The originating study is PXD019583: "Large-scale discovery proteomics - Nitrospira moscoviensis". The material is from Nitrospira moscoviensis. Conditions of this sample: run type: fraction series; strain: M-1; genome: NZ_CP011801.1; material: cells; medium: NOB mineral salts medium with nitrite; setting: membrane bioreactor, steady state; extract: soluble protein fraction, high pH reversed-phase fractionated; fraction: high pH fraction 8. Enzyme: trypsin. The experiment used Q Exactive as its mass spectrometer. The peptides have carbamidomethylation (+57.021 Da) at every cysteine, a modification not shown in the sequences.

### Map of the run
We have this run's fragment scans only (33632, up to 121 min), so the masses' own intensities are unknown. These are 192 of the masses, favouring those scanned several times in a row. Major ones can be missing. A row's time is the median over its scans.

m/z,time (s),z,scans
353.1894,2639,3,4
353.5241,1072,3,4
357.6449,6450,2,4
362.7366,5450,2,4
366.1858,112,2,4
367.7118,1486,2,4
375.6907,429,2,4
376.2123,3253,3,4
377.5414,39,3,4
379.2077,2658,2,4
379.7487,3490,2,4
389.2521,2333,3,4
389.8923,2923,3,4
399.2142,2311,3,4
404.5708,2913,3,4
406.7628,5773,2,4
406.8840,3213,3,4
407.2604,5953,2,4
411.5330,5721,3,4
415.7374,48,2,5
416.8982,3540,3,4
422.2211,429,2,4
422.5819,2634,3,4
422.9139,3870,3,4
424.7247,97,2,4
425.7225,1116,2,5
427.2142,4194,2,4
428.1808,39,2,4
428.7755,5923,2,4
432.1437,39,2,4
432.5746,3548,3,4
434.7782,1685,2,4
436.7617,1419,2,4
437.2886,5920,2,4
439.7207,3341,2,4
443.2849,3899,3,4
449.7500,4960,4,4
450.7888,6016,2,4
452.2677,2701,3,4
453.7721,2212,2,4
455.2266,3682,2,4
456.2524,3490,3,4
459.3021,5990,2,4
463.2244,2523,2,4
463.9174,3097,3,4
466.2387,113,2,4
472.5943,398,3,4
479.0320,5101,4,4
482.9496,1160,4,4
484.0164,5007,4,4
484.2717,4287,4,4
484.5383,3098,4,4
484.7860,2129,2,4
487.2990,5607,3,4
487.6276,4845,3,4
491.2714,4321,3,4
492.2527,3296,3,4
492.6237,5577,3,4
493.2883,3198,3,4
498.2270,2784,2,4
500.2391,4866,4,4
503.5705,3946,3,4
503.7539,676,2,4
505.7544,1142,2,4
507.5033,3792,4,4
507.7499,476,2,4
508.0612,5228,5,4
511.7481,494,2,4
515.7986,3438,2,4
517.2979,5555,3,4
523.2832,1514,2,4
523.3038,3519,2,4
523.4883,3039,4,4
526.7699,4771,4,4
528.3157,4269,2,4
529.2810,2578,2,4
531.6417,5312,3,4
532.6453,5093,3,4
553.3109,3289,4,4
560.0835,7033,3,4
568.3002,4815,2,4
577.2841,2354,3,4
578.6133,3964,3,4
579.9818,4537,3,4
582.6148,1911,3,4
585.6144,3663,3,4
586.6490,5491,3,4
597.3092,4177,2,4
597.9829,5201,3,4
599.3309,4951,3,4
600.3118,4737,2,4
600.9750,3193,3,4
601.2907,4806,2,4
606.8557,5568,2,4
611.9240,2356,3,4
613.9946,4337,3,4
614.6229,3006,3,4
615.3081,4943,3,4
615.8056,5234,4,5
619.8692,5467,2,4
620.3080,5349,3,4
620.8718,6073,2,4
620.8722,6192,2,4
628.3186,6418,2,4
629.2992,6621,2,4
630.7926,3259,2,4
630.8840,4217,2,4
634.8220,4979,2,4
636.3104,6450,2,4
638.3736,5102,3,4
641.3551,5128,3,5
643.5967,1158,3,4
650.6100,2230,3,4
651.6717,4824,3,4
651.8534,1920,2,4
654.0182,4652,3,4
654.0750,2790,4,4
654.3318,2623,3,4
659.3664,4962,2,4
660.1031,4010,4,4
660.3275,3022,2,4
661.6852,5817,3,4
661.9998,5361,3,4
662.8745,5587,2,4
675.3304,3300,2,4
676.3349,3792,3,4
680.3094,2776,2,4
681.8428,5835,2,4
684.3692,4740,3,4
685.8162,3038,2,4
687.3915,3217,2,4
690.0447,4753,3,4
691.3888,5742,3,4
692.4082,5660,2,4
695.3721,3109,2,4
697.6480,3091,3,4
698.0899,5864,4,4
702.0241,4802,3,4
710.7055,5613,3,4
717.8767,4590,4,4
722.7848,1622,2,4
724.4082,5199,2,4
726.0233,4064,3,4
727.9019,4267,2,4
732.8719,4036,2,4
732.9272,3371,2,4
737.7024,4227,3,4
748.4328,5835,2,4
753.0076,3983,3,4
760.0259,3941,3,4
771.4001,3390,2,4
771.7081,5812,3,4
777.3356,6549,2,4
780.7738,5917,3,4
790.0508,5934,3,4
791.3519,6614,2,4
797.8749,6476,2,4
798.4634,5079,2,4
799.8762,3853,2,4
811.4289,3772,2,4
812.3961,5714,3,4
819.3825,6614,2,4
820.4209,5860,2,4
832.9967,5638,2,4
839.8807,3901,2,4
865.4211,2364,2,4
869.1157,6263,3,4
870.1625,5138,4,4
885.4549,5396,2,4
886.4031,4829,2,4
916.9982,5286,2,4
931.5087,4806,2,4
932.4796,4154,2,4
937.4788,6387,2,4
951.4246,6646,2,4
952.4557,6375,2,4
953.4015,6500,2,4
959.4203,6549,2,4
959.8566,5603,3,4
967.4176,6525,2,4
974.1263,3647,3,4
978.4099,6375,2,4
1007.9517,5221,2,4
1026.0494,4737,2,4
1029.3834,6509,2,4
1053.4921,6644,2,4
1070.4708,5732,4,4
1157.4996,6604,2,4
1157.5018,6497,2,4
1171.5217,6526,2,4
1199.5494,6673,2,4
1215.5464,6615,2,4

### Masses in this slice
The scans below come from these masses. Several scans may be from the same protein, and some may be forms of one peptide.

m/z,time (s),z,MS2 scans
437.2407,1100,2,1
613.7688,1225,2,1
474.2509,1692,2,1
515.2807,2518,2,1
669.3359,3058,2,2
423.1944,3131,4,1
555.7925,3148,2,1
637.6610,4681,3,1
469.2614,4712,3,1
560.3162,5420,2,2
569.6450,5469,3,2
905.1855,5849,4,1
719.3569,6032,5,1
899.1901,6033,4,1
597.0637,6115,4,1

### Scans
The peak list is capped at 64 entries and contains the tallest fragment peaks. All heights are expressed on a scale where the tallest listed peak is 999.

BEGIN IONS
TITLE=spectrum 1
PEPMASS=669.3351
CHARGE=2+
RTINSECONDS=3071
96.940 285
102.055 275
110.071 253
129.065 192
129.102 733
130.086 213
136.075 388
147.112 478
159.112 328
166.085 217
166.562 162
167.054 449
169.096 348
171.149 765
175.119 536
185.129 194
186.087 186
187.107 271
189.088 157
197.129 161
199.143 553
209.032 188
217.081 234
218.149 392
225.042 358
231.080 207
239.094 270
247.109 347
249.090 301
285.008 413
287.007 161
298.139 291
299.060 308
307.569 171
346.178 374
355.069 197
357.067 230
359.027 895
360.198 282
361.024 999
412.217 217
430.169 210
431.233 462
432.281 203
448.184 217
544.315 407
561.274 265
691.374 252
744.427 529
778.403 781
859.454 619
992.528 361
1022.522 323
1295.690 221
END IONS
Possible peptides:
1. VSEYDSLIAANR (99%)
Annotated peaks: y1 at 175.12 | y3 at 360.20 | y4 at 431.23 | y5 at 544.32 | y7 at 744.43 | y8 at 859.45 | y9 at 1022.52 | b2 at 187.11 | b2-H2O at 169.10 | b3-H2O at 298.14 | a2 at 159.11 | imm E at 102.06 | imm Y at 136.08
Likely co-fragmented peptide: VVM[+15.9949]TLSGAMTIAK (2+, m/z 669.36): y1 at 147.11 | b2 at 199.14 | y2 at 218.15 | b3 at 346.18 | y4 at 432.28 | y7 at 691.37 | y8 at 778.40

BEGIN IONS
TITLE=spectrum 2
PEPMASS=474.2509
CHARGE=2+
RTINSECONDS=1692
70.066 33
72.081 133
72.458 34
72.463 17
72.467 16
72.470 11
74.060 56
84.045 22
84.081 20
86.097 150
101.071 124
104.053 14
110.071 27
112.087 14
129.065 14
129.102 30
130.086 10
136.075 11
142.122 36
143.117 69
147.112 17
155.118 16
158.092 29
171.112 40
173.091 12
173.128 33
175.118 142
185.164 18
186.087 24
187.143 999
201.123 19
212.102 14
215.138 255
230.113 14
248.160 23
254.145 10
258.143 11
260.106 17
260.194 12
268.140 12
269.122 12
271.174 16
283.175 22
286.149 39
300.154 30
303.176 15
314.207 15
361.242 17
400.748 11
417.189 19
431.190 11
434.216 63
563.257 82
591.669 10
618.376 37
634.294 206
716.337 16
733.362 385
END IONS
Possible peptides:
1. TIVAEMQR (99%)
Annotated peaks: y1 at 175.12 | y2 at 303.18 | y3 at 434.22 | y4 at 563.26 | y5 at 634.29 | y6 at 733.36 | b2 at 215.14 | b3 at 314.21 | y1-NH3 at 158.09 | y2-NH3 at 286.15 | y3-NH3 at 417.19 | y6-NH3 at 716.34 | a1 at 74.06 | a2 at 187.14 | internal VA-CO at 143.12 | internal VA at 171.11 | internal MQ at 260.11 | internal VAE at 300.15 | imm V at 72.08 | imm E-H2O at 84.05 | imm L/I at 86.10 | imm Q at 101.07 | imm M at 104.05 | imm R-NH3 at 112.09

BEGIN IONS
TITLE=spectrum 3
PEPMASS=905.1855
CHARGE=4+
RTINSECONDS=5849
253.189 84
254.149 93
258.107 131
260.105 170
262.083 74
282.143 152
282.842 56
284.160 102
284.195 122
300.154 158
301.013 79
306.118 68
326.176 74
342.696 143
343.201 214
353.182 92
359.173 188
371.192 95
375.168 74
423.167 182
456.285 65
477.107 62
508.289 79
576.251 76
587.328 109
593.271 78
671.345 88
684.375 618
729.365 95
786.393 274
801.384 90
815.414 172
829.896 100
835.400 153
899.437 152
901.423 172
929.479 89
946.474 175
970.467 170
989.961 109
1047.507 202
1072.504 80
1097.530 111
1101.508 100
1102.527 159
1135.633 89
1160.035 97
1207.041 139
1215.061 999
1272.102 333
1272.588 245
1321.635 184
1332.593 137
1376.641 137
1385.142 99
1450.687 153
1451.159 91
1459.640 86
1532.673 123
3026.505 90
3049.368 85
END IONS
Possible peptides:
1. LAEGLAYMQVIPHTDRLDYVCAMANNYAYVR (90%)
Annotated peaks: y4 at 508.29 | y5 at 671.35 | y7 at 899.44 | y8 at 970.47 | y9 at 1101.51 | y11 at 1332.59 | y16 2+ at 989.96 | y20 2+ at 1215.06 | y23 2+ at 1385.14 | y24 2+ at 1450.69 | b4 at 371.19 | y23-NH3 2+ at 1376.64 | b4-H2O at 353.18 | b17-NH3 2+ at 946.47 | internal AEG at 258.11 | internal EGL-H2O at 282.14 | internal EGL at 300.15 | internal MQV at 359.17 | internal YMQ at 423.17

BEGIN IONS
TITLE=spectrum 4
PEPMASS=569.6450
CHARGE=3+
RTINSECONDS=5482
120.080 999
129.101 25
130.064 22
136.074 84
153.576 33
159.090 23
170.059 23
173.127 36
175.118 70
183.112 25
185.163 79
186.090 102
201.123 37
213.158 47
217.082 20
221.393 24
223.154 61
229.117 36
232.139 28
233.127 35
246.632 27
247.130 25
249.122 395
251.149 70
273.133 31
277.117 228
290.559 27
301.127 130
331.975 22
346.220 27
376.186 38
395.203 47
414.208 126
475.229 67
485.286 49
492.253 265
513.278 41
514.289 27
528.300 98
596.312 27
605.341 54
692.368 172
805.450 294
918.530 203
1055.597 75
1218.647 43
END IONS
Possible peptides:
1. FEVIYHLLSLPYGR (99%)
Annotated peaks: y1 at 175.12 | y2 at 232.14 | y3 at 395.20 | y4 at 492.25 | y4 2+ at 246.63 | y5 at 605.34 | y6 at 692.37 | y7 at 805.45 | y8 at 918.53 | y9 at 1055.60 | y9 2+ at 528.30 | y10 at 1218.65 | b2 at 277.12 | b3 at 376.19 | y4-NH3 at 475.23 | a2 at 249.12 | internal LS-CO at 173.13 | internal LS-H2O at 183.11 | internal VI-CO at 185.16 | internal LS at 201.12 | internal VI at 213.16 | internal HL-CO at 223.15 | internal EV at 229.12 | internal HL at 251.15 | internal YH-CO at 273.13 | internal YH at 301.13 | internal IYH at 414.21 | internal VIYH at 513.28 | imm F at 120.08 | imm Y at 136.07

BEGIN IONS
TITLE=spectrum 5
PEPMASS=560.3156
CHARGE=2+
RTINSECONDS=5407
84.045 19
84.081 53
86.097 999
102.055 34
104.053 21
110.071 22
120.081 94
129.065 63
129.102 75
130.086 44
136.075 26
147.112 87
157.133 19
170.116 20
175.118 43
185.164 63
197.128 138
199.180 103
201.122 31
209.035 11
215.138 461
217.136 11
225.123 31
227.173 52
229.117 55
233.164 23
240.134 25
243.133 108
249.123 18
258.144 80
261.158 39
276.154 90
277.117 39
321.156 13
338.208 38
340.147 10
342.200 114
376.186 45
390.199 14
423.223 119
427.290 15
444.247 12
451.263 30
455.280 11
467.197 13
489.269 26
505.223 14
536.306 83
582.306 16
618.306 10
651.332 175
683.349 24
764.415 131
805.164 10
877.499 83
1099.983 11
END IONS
Possible peptides:
1. EILLDLFEK (99%)
Annotated peaks: y1 at 147.11 | y2 at 276.15 | y3 at 423.22 | y4 at 536.31 | y5 at 651.33 | y6 at 764.42 | y7 at 877.50 | b2 at 243.13 | y1-H2O at 129.10 | y1-NH3 at 130.09 | y2-H2O at 258.14 | b2-H2O at 225.12 | b3-H2O at 338.21 | a1 at 102.06 | a2 at 215.14 | internal IL-CO at 199.18 | internal LD-CO at 201.12 | internal IL at 227.17 | internal LD at 229.12 | internal LF-CO at 233.16 | internal FE-CO at 249.12 | internal LF at 261.16 | internal FE at 277.12 | internal LLD at 342.20 | internal DLF at 376.19 | internal LFE at 390.20 | internal LDLF at 489.27 | internal DLFE at 505.22 | imm E-H2O at 84.05 | imm K-NH3 at 84.08 | imm L/I at 86.10 | imm F at 120.08

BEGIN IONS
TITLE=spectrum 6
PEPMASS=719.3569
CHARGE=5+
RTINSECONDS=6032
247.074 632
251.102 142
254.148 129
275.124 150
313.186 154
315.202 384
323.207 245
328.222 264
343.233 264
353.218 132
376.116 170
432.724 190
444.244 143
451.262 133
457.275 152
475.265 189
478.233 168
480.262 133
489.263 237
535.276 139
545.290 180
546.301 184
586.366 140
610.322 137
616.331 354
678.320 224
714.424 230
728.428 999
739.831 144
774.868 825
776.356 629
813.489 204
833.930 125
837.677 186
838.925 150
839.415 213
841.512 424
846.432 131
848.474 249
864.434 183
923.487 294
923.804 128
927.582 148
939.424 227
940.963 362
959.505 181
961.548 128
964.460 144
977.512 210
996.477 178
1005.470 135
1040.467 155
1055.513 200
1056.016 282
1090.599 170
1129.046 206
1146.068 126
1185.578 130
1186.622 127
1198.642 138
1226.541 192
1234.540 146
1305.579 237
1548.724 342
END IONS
Possible peptides:
1. DMESLIHHFIIFTQGFKPPKGETYCATEAPK (99%)
Annotated peaks: y3 at 315.20 | y4 at 444.24 | y5 at 545.29 | y6 at 616.33 | y7 at 776.36 | y8 at 939.42 | y9 at 1040.47 | y11 at 1226.54 | y14 at 1548.72 | y14 2+ at 774.87 | y15 2+ at 838.93 | y17 2+ at 940.96 | y19 2+ at 1055.51 | y20 2+ at 1129.05 | y21 2+ at 1185.58 | b2 at 247.07 | b3 at 376.12 | y18-NH3 2+ at 996.48 | internal KPP at 323.21 | internal SLIH at 451.26 | internal IHHF at 535.28 | y19 2+ M+1 at 1056.02

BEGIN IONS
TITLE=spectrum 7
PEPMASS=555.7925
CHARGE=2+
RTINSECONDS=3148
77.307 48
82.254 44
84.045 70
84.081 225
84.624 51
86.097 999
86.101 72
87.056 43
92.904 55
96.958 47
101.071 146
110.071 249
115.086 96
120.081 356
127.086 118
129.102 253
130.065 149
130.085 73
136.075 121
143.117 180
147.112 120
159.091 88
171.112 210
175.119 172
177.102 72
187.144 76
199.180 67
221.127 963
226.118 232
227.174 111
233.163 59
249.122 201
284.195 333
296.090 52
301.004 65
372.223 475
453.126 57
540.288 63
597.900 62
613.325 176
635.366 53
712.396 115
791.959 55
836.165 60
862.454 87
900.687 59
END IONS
Possible peptides:
1. TFLETFPQK (85%)
Annotated peaks: y1 at 147.11 | y3 at 372.22 | y7 at 862.45 | b2 at 249.12 | y1-H2O at 129.10 | y1-NH3 at 130.09 | a2 at 221.13 | internal PQ at 226.12 | imm E-H2O at 84.05 | imm K-NH3 at 84.08 | imm L/I at 86.10 | imm Q at 101.07 | imm F at 120.08

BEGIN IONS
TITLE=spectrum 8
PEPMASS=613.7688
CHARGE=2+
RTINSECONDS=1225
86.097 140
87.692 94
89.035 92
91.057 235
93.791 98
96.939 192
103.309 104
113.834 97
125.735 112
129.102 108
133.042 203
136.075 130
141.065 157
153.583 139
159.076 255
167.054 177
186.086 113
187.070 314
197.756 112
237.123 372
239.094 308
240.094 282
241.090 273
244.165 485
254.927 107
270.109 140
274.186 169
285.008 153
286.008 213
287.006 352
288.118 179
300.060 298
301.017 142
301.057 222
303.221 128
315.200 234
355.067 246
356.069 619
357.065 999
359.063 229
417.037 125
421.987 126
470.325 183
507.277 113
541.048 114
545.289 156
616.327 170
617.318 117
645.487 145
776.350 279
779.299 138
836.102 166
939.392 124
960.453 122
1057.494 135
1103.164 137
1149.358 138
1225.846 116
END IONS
Compared with scan 6, this peptide measures about 2366.23 Da lighter. The peaks in common include that scan's y3, y5, y6 and y7.
Possible peptides:
1. GETYCATEAPK (99%)
Annotated peaks: y2 at 244.17 | y3 at 315.20 | y5 at 545.29 | y6 at 616.33 | y7 at 776.35 | b2 at 187.07 | b3 at 288.12 | y1-H2O at 129.10 | b3-H2O at 270.11 | a2 at 159.08 | imm C(cam) at 133.04 | imm Y at 136.08

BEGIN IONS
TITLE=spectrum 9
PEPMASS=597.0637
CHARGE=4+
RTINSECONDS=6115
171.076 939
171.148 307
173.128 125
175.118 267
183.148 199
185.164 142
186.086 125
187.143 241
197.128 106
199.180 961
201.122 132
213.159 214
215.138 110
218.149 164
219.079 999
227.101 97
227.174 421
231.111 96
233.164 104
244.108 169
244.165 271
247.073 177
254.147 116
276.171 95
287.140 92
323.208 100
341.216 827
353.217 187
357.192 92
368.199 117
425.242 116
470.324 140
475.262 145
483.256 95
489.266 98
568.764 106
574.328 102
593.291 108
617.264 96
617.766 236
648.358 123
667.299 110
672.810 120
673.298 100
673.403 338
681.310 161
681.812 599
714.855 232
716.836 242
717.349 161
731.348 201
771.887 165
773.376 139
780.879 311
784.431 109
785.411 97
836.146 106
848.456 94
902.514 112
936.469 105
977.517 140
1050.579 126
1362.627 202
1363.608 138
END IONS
Possible peptides:
1. DMESLIHHFIIFTQGFKPPK (90%)
Annotated peaks: y2 at 244.17 | y3 at 341.22 | y6 at 673.40 | y8 at 902.51 | b2 at 247.07 | y3-H2O at 323.21 | y7-NH3 at 784.43 | a2 at 219.08

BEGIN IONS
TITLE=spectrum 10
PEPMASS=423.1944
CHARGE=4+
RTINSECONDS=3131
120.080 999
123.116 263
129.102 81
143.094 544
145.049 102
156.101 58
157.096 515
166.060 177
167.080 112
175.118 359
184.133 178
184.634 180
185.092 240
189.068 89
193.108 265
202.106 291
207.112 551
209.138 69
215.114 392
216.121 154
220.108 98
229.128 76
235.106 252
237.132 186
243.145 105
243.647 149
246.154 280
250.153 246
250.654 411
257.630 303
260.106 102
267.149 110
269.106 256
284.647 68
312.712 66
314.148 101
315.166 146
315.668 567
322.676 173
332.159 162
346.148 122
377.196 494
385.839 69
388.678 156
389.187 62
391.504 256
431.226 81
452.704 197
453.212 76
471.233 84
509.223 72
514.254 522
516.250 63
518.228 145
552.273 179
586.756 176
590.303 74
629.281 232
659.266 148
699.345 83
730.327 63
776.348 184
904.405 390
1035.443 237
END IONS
Possible peptides:
1. SPSFVHMGAFDHMAR (99%)
Annotated peaks: y1 at 175.12 | y2 at 246.15 | y3 at 377.20 | y4 at 514.25 | y4 2+ at 257.63 | y5 at 629.28 | y6 at 776.35 | y6 2+ at 388.68 | y8 at 904.41 | y8 2+ at 452.70 | y9 at 1035.44 | y9 2+ at 518.23 | y10 2+ at 586.76 | y10 3+ at 391.50 | b2 at 185.09 | y2-NH3 at 229.13 | y9-H2O 2+ at 509.22 | b2-H2O at 167.08 | a2 at 157.10 | internal MG at 189.07 | internal SF-CO at 207.11 | internal VH-CO at 209.14 | internal SF at 235.11 | internal VH at 237.13 | internal MGA at 260.11 | internal HM at 269.11 | internal PSF-H2O at 314.15 | internal PSF at 332.16 | internal PSFV at 431.23 | internal SFVH at 471.23 | imm F at 120.08

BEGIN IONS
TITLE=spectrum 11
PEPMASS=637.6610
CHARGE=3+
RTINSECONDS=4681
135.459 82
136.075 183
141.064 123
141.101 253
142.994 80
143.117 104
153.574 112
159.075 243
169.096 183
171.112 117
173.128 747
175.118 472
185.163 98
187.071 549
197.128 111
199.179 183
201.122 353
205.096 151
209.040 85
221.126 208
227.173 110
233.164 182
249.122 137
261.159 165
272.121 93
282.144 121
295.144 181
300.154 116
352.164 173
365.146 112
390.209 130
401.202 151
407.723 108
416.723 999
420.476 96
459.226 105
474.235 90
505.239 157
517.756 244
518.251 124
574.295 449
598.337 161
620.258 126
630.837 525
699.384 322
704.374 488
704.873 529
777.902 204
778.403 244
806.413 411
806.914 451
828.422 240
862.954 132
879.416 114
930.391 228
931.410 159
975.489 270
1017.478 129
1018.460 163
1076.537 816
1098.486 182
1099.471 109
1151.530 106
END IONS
Possible peptides:
1. GELGFFIISDGSPRPYR (99%)
Annotated peaks: y1 at 175.12 | y7 2+ at 416.72 | y8 2+ at 474.24 | y9 2+ at 517.76 | y10 2+ at 574.30 | y11 2+ at 630.84 | y12 2+ at 704.37 | y13 2+ at 777.90 | y14 2+ at 806.41 | y15 2+ at 862.95 | b2 at 187.07 | b3 at 300.15 | y7-H2O 2+ at 407.72 | y9-NH3 at 1017.48 | b3-H2O at 282.14 | b15-H2O 2+ at 778.40 | a2 at 159.08 | internal GFF at 352.16 | imm Y at 136.08 | y12 2+ M+1 at 704.87 | y14 2+ M+1 at 806.91

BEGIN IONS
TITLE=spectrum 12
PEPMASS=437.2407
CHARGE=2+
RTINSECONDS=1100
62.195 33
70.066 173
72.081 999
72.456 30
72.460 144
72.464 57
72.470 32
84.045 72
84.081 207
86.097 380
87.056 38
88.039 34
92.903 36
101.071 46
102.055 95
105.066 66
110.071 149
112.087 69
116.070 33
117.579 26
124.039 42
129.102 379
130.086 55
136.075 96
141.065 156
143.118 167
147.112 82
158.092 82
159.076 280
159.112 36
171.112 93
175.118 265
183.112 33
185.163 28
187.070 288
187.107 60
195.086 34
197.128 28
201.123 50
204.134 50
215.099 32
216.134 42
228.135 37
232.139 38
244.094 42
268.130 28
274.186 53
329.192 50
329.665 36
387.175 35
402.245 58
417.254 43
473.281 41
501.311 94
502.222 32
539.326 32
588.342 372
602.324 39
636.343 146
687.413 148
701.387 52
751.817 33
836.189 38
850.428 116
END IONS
Possible peptides:
1. GEVSVQVR (99%)
Annotated peaks: y1 at 175.12 | y2 at 274.19 | y3 at 402.25 | y4 at 501.31 | y5 at 588.34 | y6 at 687.41 | b2 at 187.07 | y1-NH3 at 158.09 | b3-H2O at 268.13 | a2 at 159.08 | internal VS-CO at 159.11 | internal VS at 187.11 | internal VQ at 228.14 | imm V at 72.08 | imm E-H2O at 84.05 | imm Q at 101.07 | imm E at 102.06 | imm R-NH3 at 112.09

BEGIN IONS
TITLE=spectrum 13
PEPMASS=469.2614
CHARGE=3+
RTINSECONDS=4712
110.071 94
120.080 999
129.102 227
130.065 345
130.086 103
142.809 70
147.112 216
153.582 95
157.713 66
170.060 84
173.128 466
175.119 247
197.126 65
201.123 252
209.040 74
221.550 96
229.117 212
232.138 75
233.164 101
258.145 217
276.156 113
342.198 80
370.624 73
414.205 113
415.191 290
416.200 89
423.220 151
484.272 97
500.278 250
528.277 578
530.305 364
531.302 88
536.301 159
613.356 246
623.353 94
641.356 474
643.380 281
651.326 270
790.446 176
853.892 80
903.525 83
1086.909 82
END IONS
Possible peptides:
1. EREILLDLFEK with an M+1 precursor (99%)
Annotated peaks: y1 at 147.11 | y2 at 276.16 | y3 at 423.22 | y4 at 536.30 | y5 at 651.33 | b3 at 415.19 | b4 at 528.28 | b5 at 641.36 | y1-H2O at 129.10 | y1-NH3 at 130.09 | y2-H2O at 258.15 | y2-NH3 2+ at 130.07 | b5-H2O at 623.35 | a4 at 500.28 | internal LD-CO at 201.12 | internal LD at 229.12 | internal LLD at 342.20 | imm F at 120.08

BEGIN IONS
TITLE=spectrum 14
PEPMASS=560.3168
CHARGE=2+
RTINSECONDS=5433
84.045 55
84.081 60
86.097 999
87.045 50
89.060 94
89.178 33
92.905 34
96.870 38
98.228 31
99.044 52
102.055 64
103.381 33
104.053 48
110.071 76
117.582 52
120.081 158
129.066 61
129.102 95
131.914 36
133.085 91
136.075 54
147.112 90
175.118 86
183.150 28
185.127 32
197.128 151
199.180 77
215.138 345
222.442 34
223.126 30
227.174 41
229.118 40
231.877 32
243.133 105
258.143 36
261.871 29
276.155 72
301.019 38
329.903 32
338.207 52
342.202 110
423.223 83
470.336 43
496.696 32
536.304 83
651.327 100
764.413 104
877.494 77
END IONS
Same precursor as scan 5 and at about the same time. The peaks in common include that scan's b2, y1, y2, y3, y4, y5, y6 and y7.
Possible peptides:
1. EILLDLFEK (99%)
Annotated peaks: y1 at 147.11 | y2 at 276.16 | y3 at 423.22 | y4 at 536.30 | y5 at 651.33 | y6 at 764.41 | y7 at 877.49 | b2 at 243.13 | y1-H2O at 129.10 | y2-H2O at 258.14 | b3-H2O at 338.21 | a1 at 102.06 | a2 at 215.14 | internal IL-CO at 199.18 | internal IL at 227.17 | internal LD at 229.12 | internal LLD at 342.20 | imm E-H2O at 84.05 | imm K-NH3 at 84.08 | imm L/I at 86.10 | imm F at 120.08

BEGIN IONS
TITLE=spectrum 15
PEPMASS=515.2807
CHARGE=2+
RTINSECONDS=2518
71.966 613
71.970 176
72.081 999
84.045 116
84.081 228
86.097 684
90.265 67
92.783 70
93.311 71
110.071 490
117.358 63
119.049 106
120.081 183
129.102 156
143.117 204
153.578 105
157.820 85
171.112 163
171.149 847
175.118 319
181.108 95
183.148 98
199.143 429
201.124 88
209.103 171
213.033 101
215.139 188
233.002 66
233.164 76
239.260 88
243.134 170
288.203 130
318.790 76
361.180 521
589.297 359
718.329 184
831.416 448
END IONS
Possible peptides:
1. VVLELDGER (99%)
Annotated peaks: y1 at 175.12 | y3 at 361.18 | y5 at 589.30 | y6 at 718.33 | y7 at 831.42 | b2 at 199.14 | a2 at 171.15 | internal LE-CO at 215.14 | internal LE at 243.13 | imm V at 72.08 | imm E-H2O at 84.05 | imm L/I at 86.10

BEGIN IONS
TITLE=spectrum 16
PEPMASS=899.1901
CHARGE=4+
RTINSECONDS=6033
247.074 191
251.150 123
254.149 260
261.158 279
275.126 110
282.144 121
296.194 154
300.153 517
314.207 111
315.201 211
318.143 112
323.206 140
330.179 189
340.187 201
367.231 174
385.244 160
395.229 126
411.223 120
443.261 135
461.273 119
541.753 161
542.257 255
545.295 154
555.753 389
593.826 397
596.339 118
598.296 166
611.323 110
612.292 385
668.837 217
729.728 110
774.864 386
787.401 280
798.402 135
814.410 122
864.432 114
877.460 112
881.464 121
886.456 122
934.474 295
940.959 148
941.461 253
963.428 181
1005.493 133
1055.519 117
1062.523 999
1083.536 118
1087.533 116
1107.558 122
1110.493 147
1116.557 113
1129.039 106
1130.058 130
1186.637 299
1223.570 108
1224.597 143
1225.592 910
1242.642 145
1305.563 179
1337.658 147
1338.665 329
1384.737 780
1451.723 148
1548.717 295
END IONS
Possible peptides:
1. DMESLIHHFIIFTQGFKPPKGETYCATEAPK with an M+1 precursor (90%)
Annotated peaks: y3 at 315.20 | y5 at 545.30 | y14 at 1548.72 | y14 2+ at 774.86 | y17 2+ at 940.96 | y19 2+ at 1055.52 | y20 2+ at 1129.04 | y23 3+ at 877.46 | b2 at 247.07 | b8 at 963.43 | b9 at 1110.49 | b9 2+ at 555.75 | b10 at 1223.57 | b10 2+ at 612.29 | b11 2+ at 668.84 | y6-NH3 2+ at 300.15 | b18-H2O 2+ at 1062.52 | internal SLI-H2O at 296.19 | internal SLI at 314.21 | internal KPP at 323.21 | y17 2+ M+1 at 941.46

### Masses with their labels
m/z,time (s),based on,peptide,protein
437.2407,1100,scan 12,GEVSVQVR,nuoCD
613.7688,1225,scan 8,GETYCATEAPK,nuoCD
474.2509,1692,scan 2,TIVAEMQR,nuoCD
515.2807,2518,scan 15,VVLELDGER,nuoCD
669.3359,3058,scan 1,VSEYDSLIAANR,nuoCD
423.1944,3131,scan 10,SPSFVHMGAFDHMAR,nuoCD
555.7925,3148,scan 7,TFLETFPQK,nuoCD
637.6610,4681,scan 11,GELGFFIISDGSPRPYR,nuoCD
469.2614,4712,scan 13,EREILLDLFEK with an M+1 precursor,nuoCD
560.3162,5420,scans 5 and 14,EILLDLFEK,nuoCD
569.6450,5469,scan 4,FEVIYHLLSLPYGR,nuoCD
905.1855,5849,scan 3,LAEGLAYMQVIPHTDRLDYVCAMANNYAYVR,nuoCD
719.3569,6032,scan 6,DMESLIHHFIIFTQGFKPPKGETYCATEAPK,nuoCD
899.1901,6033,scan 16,DMESLIHHFIIFTQGFKPPKGETYCATEAPK with an M+1 precursor,nuoCD
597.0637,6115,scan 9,DMESLIHHFIIFTQGFKPPK,nuoCD

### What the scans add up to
- Scans 1, 2, 3, 4, 5, 6, 7, 8, 9, 10, 11, 12, 13, 14, 15 and 16: 14 peptides of NADH-quinone oxidoreductase, subunits C and D (nuoCD, A0A0K2G8R0). These scans cover residues 26-33, 70-83, 217-225, 243-273, 292-299, 326-336, 366-386, 494-541 and 546-560 of its 583 residues.